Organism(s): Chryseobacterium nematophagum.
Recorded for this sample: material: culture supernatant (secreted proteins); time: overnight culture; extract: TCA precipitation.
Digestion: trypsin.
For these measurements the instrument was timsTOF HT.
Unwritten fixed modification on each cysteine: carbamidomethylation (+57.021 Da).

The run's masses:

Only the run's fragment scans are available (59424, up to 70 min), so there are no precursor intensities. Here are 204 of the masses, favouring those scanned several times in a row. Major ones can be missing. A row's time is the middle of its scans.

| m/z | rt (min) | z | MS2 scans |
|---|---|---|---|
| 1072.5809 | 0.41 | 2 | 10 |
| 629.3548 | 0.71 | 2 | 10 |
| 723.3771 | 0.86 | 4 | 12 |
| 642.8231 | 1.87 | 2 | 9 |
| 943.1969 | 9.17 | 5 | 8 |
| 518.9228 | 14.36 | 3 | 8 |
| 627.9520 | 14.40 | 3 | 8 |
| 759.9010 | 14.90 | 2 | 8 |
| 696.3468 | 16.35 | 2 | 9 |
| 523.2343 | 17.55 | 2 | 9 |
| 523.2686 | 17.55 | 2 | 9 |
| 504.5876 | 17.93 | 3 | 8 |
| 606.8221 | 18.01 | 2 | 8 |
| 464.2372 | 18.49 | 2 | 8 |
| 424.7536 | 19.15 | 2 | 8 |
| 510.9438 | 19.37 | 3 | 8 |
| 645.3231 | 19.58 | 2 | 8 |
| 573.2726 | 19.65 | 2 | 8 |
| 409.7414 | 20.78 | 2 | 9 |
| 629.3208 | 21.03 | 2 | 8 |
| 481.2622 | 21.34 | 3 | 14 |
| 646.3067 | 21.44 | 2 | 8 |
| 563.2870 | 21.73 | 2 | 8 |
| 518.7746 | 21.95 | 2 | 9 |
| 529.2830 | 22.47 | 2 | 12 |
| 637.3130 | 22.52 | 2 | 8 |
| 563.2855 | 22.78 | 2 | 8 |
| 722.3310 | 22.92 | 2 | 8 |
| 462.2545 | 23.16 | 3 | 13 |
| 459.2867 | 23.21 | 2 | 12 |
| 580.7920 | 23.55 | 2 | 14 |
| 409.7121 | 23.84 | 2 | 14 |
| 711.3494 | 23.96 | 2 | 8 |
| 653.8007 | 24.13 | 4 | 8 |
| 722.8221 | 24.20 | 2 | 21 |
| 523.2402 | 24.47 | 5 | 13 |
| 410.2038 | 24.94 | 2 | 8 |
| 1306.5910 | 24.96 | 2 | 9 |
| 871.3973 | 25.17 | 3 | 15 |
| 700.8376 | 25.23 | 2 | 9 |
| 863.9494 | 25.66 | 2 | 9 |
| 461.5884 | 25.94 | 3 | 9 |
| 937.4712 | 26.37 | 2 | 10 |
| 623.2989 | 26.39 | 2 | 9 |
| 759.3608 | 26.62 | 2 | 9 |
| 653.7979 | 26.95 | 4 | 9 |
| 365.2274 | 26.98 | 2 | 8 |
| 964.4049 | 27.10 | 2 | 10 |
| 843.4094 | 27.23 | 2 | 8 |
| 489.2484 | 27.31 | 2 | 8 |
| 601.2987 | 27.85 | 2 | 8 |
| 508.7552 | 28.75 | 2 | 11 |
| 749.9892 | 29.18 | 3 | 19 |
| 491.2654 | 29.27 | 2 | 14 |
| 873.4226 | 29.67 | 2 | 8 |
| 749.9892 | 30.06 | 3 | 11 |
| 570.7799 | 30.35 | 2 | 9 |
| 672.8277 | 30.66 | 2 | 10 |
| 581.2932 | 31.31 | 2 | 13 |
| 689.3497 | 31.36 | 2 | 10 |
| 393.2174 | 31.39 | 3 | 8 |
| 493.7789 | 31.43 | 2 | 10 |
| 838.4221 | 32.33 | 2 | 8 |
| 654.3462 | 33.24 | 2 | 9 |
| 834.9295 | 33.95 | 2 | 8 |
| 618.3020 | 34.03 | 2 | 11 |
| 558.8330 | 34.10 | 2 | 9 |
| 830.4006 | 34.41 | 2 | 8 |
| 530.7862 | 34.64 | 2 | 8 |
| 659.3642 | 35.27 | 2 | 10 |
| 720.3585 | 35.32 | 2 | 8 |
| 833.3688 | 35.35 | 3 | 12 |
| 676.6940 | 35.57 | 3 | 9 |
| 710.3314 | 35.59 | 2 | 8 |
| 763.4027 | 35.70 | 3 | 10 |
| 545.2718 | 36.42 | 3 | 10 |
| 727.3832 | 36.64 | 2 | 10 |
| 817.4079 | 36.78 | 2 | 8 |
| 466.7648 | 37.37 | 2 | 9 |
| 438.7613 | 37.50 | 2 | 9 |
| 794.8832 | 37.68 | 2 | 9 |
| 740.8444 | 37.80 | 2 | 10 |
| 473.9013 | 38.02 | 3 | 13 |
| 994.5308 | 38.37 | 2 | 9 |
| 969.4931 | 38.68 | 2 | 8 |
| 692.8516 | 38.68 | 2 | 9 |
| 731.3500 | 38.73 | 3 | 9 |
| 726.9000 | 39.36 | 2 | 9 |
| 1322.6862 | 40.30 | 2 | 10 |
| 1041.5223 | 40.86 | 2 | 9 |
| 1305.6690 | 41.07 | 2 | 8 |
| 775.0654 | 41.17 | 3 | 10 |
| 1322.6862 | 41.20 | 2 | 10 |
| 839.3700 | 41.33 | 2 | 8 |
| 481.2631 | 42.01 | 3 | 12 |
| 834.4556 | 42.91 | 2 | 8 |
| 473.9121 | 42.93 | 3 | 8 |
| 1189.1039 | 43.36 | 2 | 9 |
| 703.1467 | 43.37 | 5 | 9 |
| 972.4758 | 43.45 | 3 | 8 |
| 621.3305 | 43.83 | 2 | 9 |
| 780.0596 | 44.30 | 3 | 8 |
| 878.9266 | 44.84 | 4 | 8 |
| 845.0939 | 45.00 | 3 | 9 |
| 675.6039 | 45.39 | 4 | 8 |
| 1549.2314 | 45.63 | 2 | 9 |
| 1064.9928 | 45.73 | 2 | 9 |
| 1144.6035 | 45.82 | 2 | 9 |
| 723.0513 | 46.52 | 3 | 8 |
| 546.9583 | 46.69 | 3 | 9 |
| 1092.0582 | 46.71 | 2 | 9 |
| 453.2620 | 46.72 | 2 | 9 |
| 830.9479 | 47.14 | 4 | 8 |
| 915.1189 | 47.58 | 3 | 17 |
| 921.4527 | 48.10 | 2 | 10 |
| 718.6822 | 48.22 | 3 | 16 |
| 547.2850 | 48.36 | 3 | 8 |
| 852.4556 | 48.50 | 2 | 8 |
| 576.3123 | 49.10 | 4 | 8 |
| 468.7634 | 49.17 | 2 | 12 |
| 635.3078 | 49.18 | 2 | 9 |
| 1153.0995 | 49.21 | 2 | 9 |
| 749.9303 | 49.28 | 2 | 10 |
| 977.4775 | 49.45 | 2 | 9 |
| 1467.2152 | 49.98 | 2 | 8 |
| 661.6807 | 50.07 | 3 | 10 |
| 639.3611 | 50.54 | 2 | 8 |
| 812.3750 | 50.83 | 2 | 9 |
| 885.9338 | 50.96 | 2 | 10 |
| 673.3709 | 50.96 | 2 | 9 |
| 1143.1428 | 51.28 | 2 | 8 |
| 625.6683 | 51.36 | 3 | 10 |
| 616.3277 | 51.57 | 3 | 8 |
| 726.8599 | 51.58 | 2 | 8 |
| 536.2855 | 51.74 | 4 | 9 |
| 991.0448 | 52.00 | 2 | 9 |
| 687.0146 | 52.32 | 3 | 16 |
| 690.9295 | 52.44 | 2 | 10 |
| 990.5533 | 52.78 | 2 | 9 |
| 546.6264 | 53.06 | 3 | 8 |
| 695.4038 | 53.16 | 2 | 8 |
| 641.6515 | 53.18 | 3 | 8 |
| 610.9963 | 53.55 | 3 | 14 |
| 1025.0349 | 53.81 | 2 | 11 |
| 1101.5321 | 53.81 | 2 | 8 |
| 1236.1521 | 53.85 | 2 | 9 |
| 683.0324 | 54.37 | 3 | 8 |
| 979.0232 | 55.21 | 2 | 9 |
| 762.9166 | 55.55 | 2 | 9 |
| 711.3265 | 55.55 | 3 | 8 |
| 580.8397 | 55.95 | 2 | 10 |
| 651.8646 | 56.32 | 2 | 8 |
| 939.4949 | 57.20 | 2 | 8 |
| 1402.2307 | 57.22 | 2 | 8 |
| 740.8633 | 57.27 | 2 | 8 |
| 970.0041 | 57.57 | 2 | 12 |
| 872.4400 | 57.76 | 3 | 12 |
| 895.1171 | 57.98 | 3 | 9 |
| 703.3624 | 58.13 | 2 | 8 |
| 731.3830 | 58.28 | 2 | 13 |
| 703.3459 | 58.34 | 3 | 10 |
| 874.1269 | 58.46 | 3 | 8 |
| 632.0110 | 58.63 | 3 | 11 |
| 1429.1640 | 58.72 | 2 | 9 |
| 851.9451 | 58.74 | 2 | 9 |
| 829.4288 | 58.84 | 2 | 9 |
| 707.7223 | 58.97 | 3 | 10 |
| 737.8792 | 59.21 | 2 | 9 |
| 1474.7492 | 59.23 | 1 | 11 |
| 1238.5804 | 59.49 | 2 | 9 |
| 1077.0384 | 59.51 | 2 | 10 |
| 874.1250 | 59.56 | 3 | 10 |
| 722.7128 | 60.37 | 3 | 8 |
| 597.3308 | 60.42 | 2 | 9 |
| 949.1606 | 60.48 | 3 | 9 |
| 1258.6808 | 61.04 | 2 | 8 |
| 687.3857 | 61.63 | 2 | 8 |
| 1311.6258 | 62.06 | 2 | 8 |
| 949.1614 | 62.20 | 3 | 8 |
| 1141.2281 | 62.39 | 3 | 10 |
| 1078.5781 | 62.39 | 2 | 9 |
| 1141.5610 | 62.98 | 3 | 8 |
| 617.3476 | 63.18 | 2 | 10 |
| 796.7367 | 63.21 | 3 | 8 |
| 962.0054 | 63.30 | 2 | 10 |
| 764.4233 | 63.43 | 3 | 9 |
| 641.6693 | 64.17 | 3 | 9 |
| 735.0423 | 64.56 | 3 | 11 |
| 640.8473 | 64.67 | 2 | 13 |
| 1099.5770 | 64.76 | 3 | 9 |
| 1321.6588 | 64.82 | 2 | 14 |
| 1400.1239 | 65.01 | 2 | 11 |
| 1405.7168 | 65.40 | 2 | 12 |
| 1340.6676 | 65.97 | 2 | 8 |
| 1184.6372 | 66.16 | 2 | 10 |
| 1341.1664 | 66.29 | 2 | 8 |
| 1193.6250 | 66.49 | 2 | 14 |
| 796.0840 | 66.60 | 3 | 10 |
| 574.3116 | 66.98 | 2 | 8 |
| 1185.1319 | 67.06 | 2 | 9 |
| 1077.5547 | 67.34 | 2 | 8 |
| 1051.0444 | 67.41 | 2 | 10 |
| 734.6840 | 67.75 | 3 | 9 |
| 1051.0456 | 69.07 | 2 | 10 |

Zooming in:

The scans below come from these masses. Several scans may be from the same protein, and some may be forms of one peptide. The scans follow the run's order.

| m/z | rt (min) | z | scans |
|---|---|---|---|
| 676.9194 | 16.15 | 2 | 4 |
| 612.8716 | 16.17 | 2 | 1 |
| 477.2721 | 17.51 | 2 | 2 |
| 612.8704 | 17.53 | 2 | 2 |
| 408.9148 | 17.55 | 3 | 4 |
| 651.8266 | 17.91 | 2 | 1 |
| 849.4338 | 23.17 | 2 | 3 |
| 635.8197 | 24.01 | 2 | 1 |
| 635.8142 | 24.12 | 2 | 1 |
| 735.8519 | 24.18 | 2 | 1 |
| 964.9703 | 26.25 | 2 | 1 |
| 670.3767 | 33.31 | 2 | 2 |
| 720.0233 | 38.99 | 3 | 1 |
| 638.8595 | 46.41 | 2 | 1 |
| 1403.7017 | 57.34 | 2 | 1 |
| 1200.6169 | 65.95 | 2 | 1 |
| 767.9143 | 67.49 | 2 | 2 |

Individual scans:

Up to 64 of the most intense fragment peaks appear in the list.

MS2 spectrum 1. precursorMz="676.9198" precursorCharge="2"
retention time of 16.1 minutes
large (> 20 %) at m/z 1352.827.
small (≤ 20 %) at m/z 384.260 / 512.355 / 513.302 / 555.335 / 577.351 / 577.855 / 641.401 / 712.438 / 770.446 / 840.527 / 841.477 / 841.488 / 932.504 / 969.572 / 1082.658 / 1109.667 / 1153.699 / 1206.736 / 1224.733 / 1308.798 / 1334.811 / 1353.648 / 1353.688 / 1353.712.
Assigned peaks: b_4 384.260, b_5 512.355, y_5 513.302, b_11++ 555.335, y_11++ 577.351, y_11++ M+1 577.855, y_6 641.401, b_7 712.438, y_7 770.446, b_8 840.527, y_8 841.477, y_9 969.572, y_10 1082.658, b_11 1109.667, y_11 1153.699, b_12 1206.736, y_12 1224.733, parent 1352.827
What it could be:
#1 KAALKAEKPATPK	99%
Protein: Uncharacterized protein (D1632_05180, A0A3M7LE49)

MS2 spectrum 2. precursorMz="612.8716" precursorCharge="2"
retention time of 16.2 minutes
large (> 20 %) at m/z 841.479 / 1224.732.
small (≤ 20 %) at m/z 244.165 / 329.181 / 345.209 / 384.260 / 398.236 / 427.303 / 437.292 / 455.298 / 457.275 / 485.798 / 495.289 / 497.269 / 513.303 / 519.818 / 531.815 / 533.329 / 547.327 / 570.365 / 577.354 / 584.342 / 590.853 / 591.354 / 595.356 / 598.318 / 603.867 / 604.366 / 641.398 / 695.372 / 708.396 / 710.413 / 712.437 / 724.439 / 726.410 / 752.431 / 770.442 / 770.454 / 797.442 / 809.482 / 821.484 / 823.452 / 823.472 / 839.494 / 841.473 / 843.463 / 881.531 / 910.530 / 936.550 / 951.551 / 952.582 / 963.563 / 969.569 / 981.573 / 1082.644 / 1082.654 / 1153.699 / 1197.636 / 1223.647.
Against scan 1, the neutral mass is about 128.10 Da lighter. Shared peaks include scan 1's y_5, y_6, y_7, y_8, y_9, y_10, y_11 and y_11++. Moved by the same mass: scan 1's b_5 to 384.260 (b_4 here), b_7 to 584.342 (b_6 here), b_8 to 712.437 (b_7 here), b_11 to 981.573 (b_10 here).
Assigned peaks: y_2 244.165, int KAE 329.181, y_3 345.209, b_4 384.260, y_4-H2O 398.236, a_5 427.303, b_5-H2O 437.292, b_5 455.298, int KAEK 457.275, y_5-H2O 495.289, y_5 513.303, y_11++ 577.354, b_6 584.342, parent-H2O++ 603.867, parent-H2O++ M+1 604.366, y_6 641.398, b_7 712.437, y_7-H2O 752.431, y_7 770.442, b_8 809.482, y_8-H2O 823.472, y_8 841.479, y_9-H2O 951.551, b_10-H2O 963.563, y_9 969.569, b_10 981.573, y_10 1082.654, y_11 1153.699, parent 1224.732
What it could be:
#1 AALKAEKPATPK	99%
Protein: Uncharacterized protein (D1632_05180, A0A3M7LE49)

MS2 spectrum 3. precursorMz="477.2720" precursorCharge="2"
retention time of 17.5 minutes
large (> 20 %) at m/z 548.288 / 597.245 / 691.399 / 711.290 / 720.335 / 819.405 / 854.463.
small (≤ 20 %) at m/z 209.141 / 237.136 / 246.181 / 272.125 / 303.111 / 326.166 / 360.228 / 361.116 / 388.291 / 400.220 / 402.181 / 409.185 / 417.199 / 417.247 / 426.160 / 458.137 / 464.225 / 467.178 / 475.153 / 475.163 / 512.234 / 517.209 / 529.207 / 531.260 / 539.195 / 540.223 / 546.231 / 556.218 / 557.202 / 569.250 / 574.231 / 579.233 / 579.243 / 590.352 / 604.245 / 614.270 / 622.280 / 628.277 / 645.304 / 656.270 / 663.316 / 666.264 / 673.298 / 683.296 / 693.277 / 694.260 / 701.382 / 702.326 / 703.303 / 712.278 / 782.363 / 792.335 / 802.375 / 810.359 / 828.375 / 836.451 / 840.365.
Assigned peaks: y_3 388.291, y_5 590.352, y_6 691.399, y_7-H2O 836.451, y_7 854.463
What it could be:
#1 VYTSDIKK	90%
Protein: Uncharacterized protein (D1632_05180, A0A3M7LE49)

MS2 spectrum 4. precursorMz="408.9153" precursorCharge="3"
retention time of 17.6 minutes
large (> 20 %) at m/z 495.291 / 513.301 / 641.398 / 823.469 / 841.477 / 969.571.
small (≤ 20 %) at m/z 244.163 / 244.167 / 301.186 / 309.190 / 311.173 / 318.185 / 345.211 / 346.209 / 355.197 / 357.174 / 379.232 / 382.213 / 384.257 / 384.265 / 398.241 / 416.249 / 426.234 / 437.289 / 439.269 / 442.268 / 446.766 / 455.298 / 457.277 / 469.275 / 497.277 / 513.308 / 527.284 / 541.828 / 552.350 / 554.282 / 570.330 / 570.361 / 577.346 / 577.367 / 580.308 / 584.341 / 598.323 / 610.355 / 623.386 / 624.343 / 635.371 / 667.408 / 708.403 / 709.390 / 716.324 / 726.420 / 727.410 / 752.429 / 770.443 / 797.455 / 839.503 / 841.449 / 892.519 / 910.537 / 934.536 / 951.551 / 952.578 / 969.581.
The same neutral mass as scan 2, at another charge. Recurring here: that scan's y_2, y_3, y_5, y_6, y_7, y_8, y_9 and y_11++.
Assigned peaks: y_2 244.167, y_3 345.211, int EKP 355.197, b_4 384.257, y_4-H2O 398.241, y_4 416.249, int AEKP 426.234, b_5-H2O 437.289, int LKAE 442.268, b_5 455.298, int KAEK 457.277, y_5-H2O 495.291, y_5 513.301, y_10++ 541.828, y_11++ 577.346, b_6 584.341, y_6-H2O 623.386, y_6 641.398, y_7-H2O 752.429, y_7 770.443, y_8-H2O 823.469, y_8 841.477, y_9-H2O 951.551, y_9 969.571
What it could be:
#1 AALKAEKPATPK	99%
Protein: Uncharacterized protein (D1632_05180, A0A3M7LE49)

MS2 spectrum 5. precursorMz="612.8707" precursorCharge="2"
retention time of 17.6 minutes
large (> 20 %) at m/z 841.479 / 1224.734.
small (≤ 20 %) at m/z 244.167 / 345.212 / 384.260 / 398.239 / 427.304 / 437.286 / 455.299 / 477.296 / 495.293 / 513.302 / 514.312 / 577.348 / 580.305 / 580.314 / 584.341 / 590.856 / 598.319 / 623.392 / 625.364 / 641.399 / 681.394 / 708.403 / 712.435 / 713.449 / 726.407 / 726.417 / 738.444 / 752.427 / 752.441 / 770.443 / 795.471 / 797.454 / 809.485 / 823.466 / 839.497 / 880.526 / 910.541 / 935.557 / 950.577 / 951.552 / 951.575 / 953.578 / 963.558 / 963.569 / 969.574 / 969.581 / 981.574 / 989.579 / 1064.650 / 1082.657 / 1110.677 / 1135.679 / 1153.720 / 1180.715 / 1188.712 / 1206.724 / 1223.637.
Same precursor as scan 2. Recurring here: that scan's y_3, y_5, y_6, y_7, y_8, y_9, y_10 and y_11++.
Assigned peaks: y_2 244.167, y_3 345.212, b_4 384.260, y_4-H2O 398.239, a_5 427.304, b_5-H2O 437.286, b_5 455.299, y_5-H2O 495.293, y_5 513.302, y_11++ 577.348, b_6 584.341, y_6-H2O 623.392, y_6 641.399, b_7 712.435, y_7-H2O 752.427, y_7 770.443, b_8 809.485, y_8-H2O 823.466, y_8 841.479, b_9 880.526, a_10 953.578, b_10-H2O 963.558, y_9 969.574, b_10 981.574, y_10-H2O 1064.650, y_10 1082.657, y_11-H2O 1135.679, parent 1224.734
What it could be:
#1 AALKAEKPATPK	99%
Protein: Uncharacterized protein (D1632_05180, A0A3M7LE49)

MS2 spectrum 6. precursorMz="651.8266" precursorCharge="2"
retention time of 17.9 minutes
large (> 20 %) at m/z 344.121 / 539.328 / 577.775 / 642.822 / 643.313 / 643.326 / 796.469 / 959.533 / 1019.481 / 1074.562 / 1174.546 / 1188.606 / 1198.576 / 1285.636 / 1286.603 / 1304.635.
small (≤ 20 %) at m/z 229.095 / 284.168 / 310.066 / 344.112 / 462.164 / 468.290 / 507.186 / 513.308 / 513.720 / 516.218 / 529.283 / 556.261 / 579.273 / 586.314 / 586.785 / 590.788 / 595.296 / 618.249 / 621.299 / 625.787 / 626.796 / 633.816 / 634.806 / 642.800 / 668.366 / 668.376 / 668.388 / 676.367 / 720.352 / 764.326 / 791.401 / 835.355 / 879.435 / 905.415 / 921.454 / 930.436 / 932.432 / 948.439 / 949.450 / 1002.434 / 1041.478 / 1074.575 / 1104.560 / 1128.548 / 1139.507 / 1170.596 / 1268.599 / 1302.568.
Assigned peaks: b_2 229.095, y_2 284.168, b_3 344.121, y_4 468.290, b_4 507.186, y_5 539.328, b_5-NH3 618.249, parent-H2O++ 642.822, parent-NH3++ 643.313, y_6 668.376, b_6 764.326, y_7 796.469, b_7 835.355, b_8-H2O 930.436, b_8 948.439, b_8 M+1 949.450, y_8 959.533, b_9 1019.481, y_9 1074.562, b_10-NH3 1139.507, y_10-H2O 1170.596, y_10 1188.606
What it could be:
#1 NNDYKEAIAHK	99%
Protein: Uncharacterized protein (D1632_05180, A0A3M7LE49)

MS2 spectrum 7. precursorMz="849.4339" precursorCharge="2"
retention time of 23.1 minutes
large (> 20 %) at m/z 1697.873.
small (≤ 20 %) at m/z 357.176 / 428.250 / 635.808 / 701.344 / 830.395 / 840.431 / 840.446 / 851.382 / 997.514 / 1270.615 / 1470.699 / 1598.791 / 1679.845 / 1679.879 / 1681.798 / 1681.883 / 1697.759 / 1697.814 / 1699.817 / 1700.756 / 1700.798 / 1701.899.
Assigned peaks: b_4 428.250, y_11++ 635.808, y_6 701.344, y_7 830.395, parent-H2O++ 840.431, b_9 997.514, y_11 1270.615, y_13 1470.699, y_14 1598.791
What it could be:
#1 VKAEPETLEPAQEEK	90%
Protein: Uncharacterized protein (D1632_05180, A0A3M7LE49)

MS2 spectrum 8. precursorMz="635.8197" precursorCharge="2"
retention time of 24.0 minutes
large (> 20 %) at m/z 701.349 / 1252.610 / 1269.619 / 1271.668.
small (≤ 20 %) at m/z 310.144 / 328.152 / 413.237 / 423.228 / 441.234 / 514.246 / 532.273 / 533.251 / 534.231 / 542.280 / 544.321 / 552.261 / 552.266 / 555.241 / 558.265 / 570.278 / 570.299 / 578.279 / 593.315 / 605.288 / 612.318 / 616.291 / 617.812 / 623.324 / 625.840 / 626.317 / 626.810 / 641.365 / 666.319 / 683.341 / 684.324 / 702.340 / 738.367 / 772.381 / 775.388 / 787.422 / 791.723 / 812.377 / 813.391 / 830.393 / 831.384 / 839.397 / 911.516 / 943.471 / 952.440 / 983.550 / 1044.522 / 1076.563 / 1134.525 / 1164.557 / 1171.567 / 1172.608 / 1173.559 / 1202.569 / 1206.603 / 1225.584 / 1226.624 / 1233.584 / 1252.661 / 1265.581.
Relative to scan 7, this peptide measures about 427.23 Da lighter. The peaks in common include that scan's y_6 and y_7. Shifted by that mass: scan 7's b_9 to 570.278 (b_5 here).
Assigned peaks: b_3-H2O 310.144, b_3 328.152, a_4 413.237, b_4-H2O 423.228, b_4 441.234, y_9-NH3++ 514.246, y_4 533.251, a_5 542.280, b_5-H2O 552.266, int PAQEE 555.241, b_5 570.278, y_10-H2O++ 578.279, parent-H2O++ 626.810, y_6-H2O 683.341, y_6-NH3 684.324, y_6 701.349, b_7 738.367, y_7-H2O 812.377, y_7 830.393, y_8 943.471, y_9 1044.522, y_10 1173.559
What it could be:
#1 PETLEPAQEEK	99%
Protein: Uncharacterized protein (D1632_05180, A0A3M7LE49)

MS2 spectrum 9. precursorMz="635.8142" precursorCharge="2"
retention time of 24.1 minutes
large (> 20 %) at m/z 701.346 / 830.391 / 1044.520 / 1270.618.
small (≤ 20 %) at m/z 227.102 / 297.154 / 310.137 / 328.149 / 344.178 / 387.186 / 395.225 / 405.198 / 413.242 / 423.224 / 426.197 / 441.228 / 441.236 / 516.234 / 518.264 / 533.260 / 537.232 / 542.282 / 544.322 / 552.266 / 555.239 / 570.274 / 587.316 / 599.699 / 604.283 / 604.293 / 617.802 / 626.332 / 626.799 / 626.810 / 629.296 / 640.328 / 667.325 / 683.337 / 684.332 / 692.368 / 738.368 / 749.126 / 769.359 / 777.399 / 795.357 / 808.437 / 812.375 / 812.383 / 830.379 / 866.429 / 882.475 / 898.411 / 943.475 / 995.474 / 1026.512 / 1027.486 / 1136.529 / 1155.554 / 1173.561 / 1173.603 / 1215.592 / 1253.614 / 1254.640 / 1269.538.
Same precursor as scan 8 and at about the same time. Recurring here: scan 8's b_5, b_7, y_4, y_6, y_7, y_8, y_9 and y_10.
Assigned peaks: b_2 227.102, int PAQ 297.154, b_3-H2O 310.137, b_3 328.149, y_3-H2O 387.186, y_3 405.198, a_4 413.242, b_4-H2O 423.224, int EPAQ 426.197, b_4 441.236, y_4-NH3 516.234, y_4 533.260, a_5 542.282, b_5-H2O 552.266, int PAQEE 555.239, b_5 570.274, y_5 604.293, parent-H2O++ 626.810, b_6 667.325, y_6-H2O 683.337, y_6 701.346, b_7 738.368, y_7-H2O 812.375, y_7 830.391, b_8 866.429, y_8 943.475, b_9 995.474, y_9-H2O 1026.512, y_9-NH3 1027.486, y_9 1044.520, y_10-H2O 1155.554, y_10 1173.561, parent 1270.618
What it could be:
#1 PETLEPAQEEK	99%
Protein: Uncharacterized protein (D1632_05180, A0A3M7LE49)

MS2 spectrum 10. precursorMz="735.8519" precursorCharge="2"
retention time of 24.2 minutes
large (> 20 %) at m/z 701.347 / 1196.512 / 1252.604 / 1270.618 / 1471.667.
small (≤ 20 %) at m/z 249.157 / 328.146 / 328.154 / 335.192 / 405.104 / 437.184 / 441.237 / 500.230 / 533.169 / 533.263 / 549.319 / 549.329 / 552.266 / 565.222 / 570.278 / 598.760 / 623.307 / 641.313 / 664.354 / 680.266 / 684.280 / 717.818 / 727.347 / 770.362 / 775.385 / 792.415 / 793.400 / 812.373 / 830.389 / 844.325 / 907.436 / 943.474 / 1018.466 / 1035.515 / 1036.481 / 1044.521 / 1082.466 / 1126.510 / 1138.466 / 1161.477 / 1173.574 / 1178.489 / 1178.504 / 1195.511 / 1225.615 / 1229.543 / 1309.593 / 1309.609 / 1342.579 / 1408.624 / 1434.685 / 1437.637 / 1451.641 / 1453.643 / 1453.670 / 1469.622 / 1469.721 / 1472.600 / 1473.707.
Relative to scan 8, this peptide measures about 200.06 Da heavier. The peaks in common include that scan's y_4, y_6, y_7, y_8, y_9 and y_10. Moved by the same mass: scan 8's b_4 to 641.313 (b_6 here).
Assigned peaks: int PETL 441.237, y_4 533.263, int PETLE 570.278, b_6-H2O 623.307, b_6 641.313, y_6 701.347, b_7 770.362, y_7-H2O 812.373, y_7 830.389, y_8 943.474, y_9 1044.521, y_10 1173.574, y_11-H2O 1252.604, y_11 1270.618
What it could be:
#1 AEPETLEPAQEEK	99%
Protein: Uncharacterized protein (D1632_05180, A0A3M7LE49)

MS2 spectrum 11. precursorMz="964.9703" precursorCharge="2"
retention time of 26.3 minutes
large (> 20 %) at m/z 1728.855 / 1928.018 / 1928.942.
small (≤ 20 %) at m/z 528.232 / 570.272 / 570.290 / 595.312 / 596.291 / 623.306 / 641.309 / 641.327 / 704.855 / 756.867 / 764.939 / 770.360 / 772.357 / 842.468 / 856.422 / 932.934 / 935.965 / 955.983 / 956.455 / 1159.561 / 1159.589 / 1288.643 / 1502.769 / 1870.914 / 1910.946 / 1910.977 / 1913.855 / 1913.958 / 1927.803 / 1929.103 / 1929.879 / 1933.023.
Compared with scan 10, the neutral mass is about 458.24 Da heavier. Recurring here: scan 10's b_6 and b_7. Shifted by that mass: that scan's y_6 to 1159.589 (y_10 here), y_7 to 1288.643 (y_11 here), y_9 to 1502.769 (y_13 here), y_11 to 1728.855 (y_15 here).
Assigned peaks: b_5 528.232, b_6-H2O 623.306, b_6 641.309, b_7 770.360, y_15-NH3++ 856.422, parent-H2O++ 955.983, parent-NH3++ 956.455, y_10 1159.589, y_11 1288.643, y_13 1502.769, y_15 1728.855, parent 1928.942
What it could be:
#1 AEPETLEPAQ[Deamidated]EEKTVEK	70%
#2 something else	30%
Protein: Uncharacterized protein (D1632_05180, A0A3M7LE49), if the peptide is right

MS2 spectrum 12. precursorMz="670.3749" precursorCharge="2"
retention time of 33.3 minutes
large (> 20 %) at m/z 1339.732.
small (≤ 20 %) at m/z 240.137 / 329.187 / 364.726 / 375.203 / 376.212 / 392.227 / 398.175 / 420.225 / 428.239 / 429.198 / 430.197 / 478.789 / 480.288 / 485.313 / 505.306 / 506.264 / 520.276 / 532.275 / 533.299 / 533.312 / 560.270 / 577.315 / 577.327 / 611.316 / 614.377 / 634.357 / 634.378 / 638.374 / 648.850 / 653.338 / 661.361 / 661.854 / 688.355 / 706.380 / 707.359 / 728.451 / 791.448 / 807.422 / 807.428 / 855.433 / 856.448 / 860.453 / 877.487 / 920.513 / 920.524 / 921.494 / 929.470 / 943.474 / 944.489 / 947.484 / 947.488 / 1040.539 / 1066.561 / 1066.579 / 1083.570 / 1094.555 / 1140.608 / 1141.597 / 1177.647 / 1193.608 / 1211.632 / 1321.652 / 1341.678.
Assigned peaks: b_3-NH3 240.137, a_4 392.227, b_4 420.225, y_4 480.288, b_5 533.312, int PESFV 560.270, b_6 634.357, parent-H2O++ 661.361, parent-NH3++ 661.854, y_6-H2O 688.355, y_6 706.380, y_7 807.422, b_8 860.453, y_8 920.513, b_9-H2O 929.470, b_9 947.484, y_9-NH3 1066.561, y_9 1083.570, b_10 1094.555, y_10 1140.608, b_11 1193.608, y_11 1211.632, parent 1339.732
What it could be:
#1 KAGYITPESFVK	99%
Protein: Uncharacterized protein (D1632_05180, A0A3M7LE49)

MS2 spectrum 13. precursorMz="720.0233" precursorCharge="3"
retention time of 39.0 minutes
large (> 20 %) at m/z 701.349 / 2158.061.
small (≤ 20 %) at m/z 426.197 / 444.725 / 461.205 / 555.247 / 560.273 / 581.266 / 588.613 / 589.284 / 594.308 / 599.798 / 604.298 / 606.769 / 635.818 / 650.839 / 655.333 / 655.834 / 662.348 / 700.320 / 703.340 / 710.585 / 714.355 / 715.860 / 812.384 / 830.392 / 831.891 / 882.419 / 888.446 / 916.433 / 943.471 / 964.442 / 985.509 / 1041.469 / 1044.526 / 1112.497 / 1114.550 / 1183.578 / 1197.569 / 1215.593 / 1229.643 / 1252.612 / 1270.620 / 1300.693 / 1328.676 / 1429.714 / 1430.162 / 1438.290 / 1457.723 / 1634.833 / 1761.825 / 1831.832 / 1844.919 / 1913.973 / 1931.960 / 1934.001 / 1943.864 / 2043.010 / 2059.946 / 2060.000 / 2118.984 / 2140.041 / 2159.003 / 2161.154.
Relative to scan 7, this peptide measures about 460.19 Da heavier. The peaks in common include scan 7's y_6, y_7, y_11 and y_11++. Moved by the same mass: that scan's b_4 to 888.446 (b_8 here), b_9 to 1457.723 (b_13 here).
Assigned peaks: int EPAQ 426.197, b_8++ 444.725, b_4 461.205, int PAQEE 555.247, b_5 560.273, y_5 604.298, y_11++ 635.818, b_12-H2O++ 655.834, y_6 701.349, parent-NH3+++ 714.355, y_7-H2O 812.384, y_7 830.392, b_8 888.446, y_8 943.471, b_9 985.509, y_9 1044.526, b_10 1114.550, b_11-H2O 1197.569, b_11 1215.593, y_11-H2O 1252.612, y_11 1270.620, b_12 1328.676, b_13 1457.723, y_16 1844.919, y_17-H2O 1913.973, y_17 1931.960, y_18-H2O 2043.010, parent 2158.061
What it could be:
#1 PESFVKAEPETLEPAQEEK	99%
Protein: Uncharacterized protein (D1632_05180, A0A3M7LE49)

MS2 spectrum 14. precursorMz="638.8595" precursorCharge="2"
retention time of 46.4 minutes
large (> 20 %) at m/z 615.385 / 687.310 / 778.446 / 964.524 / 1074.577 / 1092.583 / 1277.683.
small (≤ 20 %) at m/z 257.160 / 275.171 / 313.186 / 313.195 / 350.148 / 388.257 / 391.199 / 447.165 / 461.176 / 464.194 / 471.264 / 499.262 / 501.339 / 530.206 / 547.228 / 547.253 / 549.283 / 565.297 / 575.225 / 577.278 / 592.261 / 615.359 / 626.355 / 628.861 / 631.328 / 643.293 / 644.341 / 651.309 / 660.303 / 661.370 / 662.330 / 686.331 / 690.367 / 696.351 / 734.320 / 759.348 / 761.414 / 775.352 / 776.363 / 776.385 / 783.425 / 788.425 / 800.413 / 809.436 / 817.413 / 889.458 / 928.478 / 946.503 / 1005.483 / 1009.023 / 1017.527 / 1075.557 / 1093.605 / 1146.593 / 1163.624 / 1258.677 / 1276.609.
Assigned peaks: y_2-H2O 257.160, y_2 275.171, b_3 313.186, int WY 350.148, y_3 388.257, int YNI 391.199, int WYN 464.194, b_4 499.262, y_4 501.339, int WYNI 577.278, y_5 615.385, b_5 662.330, b_6-NH3 759.348, y_6-NH3 761.414, b_6 776.363, y_6 778.446, b_7 889.458, y_7 964.524, y_8-NH3 1075.557, y_8 1092.583, y_9-NH3 1146.593, y_9 1163.624
What it could be:
#1 LAQWYNILQK	99%
Protein: Uncharacterized protein (D1632_05180, A0A3M7LE49)

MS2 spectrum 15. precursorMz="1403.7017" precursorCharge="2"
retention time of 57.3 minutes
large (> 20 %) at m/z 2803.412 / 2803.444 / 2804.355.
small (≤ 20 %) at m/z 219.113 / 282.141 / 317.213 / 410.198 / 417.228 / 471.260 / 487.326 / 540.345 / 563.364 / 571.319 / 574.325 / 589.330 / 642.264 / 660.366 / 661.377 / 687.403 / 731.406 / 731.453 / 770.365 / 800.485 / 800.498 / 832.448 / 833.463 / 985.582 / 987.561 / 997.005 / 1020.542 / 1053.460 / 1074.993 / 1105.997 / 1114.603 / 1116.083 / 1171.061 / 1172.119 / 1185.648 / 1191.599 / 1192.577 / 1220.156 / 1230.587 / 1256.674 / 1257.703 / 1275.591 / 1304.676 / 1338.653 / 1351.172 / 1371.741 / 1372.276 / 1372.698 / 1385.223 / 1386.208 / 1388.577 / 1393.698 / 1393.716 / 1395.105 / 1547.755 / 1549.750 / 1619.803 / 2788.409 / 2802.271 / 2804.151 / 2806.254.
Assigned peaks: -
What it could be: not identified
Seems to contain ions of: FAEILLINAEAANELGNSTTAATNLNK/2 at m/z 1402.22, with b_2 219.113, b_5 574.325, y_5 589.330, y_6 660.366, b_6 687.403, y_7 731.406, y_8 832.448, b_11 1185.648, y_12 1191.599, y_13 1304.676

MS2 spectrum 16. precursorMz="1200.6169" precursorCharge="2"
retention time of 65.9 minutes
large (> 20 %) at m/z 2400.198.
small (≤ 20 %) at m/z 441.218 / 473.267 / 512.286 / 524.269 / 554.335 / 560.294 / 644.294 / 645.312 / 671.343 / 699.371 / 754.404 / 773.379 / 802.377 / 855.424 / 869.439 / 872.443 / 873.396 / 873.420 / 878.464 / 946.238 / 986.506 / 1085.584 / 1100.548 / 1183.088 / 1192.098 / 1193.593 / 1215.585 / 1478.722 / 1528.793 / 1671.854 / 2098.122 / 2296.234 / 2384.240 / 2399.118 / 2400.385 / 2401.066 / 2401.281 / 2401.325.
Assigned peaks: y_4 524.269, b_7 645.312, y_5 671.343, b_8 773.379, y_6 802.377, b_9-NH3 855.424, y_15-H2O++ 869.439, b_9 872.443, y_7 873.420, y_15++ 878.464, y_8 986.506, y_9 1100.548, parent-NH3++ 1192.098, y_10 1215.585, y_13 1528.793
What it could be:
#1 VSIGNSSQVSLLDNIAMFTFEK	90%
Protein: Uncharacterized protein (D1632_05180, A0A3M7LE49)

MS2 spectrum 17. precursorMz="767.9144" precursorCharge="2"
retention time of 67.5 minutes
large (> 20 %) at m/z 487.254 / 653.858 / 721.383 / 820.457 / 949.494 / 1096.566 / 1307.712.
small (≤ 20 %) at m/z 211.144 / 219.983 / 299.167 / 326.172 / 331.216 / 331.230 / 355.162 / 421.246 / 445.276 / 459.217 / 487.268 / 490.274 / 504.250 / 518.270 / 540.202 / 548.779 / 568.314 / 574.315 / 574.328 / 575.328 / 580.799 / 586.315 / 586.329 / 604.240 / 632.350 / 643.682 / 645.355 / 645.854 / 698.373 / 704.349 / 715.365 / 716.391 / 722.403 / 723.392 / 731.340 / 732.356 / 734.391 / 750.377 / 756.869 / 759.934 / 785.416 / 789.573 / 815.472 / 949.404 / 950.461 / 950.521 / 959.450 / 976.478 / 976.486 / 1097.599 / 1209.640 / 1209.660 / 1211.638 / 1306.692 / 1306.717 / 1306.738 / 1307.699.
Assigned peaks: int PL 211.144, b_3 326.172, y_3 331.230, b_4-H2O 421.246, y_4 445.276, int PLFE 487.254, y_9++ 548.779, b_5-H2O 568.314, y_5 574.315, b_5 586.329, y_11-NH3++ 645.355, y_11++ 653.858, y_6-NH3 704.349, b_6 715.365, y_6 721.383, y_7 820.457, y_8 949.494, y_9 1096.566, y_10 1209.660, y_11 1306.692, y_11 M+1 1307.699
What it could be:
#1 EVPLFEVFENIAK	99%
Protein: Uncharacterized protein (D1632_05180, A0A3M7LE49)

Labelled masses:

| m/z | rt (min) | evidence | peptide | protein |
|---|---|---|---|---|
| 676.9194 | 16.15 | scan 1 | KAALKAEKPATPK | Uncharacterized protein (A0A3M7LE49) |
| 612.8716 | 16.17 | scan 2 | AALKAEKPATPK | Uncharacterized protein (A0A3M7LE49) |
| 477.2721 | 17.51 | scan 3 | VYTSDIKK | Uncharacterized protein (A0A3M7LE49) |
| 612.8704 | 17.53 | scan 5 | AALKAEKPATPK | Uncharacterized protein (A0A3M7LE49) |
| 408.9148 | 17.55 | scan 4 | AALKAEKPATPK | Uncharacterized protein (A0A3M7LE49) |
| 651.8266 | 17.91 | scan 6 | NNDYKEAIAHK | Uncharacterized protein (A0A3M7LE49) |
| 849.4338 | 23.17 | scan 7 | VKAEPETLEPAQEEK | Uncharacterized protein (A0A3M7LE49) |
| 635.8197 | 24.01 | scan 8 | PETLEPAQEEK | Uncharacterized protein (A0A3M7LE49) |
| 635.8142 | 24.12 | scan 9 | PETLEPAQEEK | Uncharacterized protein (A0A3M7LE49) |
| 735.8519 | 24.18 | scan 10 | AEPETLEPAQEEK | Uncharacterized protein (A0A3M7LE49) |
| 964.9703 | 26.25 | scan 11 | AEPETLEPAQ[Deamidated]EEKTVEK (uncertain) | Uncharacterized protein (A0A3M7LE49), if the peptide is right |
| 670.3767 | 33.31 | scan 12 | KAGYITPESFVK | Uncharacterized protein (A0A3M7LE49) |
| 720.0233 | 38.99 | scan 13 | PESFVKAEPETLEPAQEEK | Uncharacterized protein (A0A3M7LE49) |
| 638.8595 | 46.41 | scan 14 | LAQWYNILQK | Uncharacterized protein (A0A3M7LE49) |
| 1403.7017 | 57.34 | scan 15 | unknown | - |
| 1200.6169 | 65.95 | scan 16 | VSIGNSSQVSLLDNIAMFTFEK | Uncharacterized protein (A0A3M7LE49) |
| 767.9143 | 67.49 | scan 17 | EVPLFEVFENIAK | Uncharacterized protein (A0A3M7LE49) |

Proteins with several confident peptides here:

- Scans 1, 2, 3, 4, 5, 6, 7, 8, 9, 10, 12, 13, 14, 16 and 17: 12 peptides of Uncharacterized protein (D1632_05180, A0A3M7LE49). These scans cover residues 37-82, 104-145 and 154-166 of its 185 residues. Scan 11 may belong here too.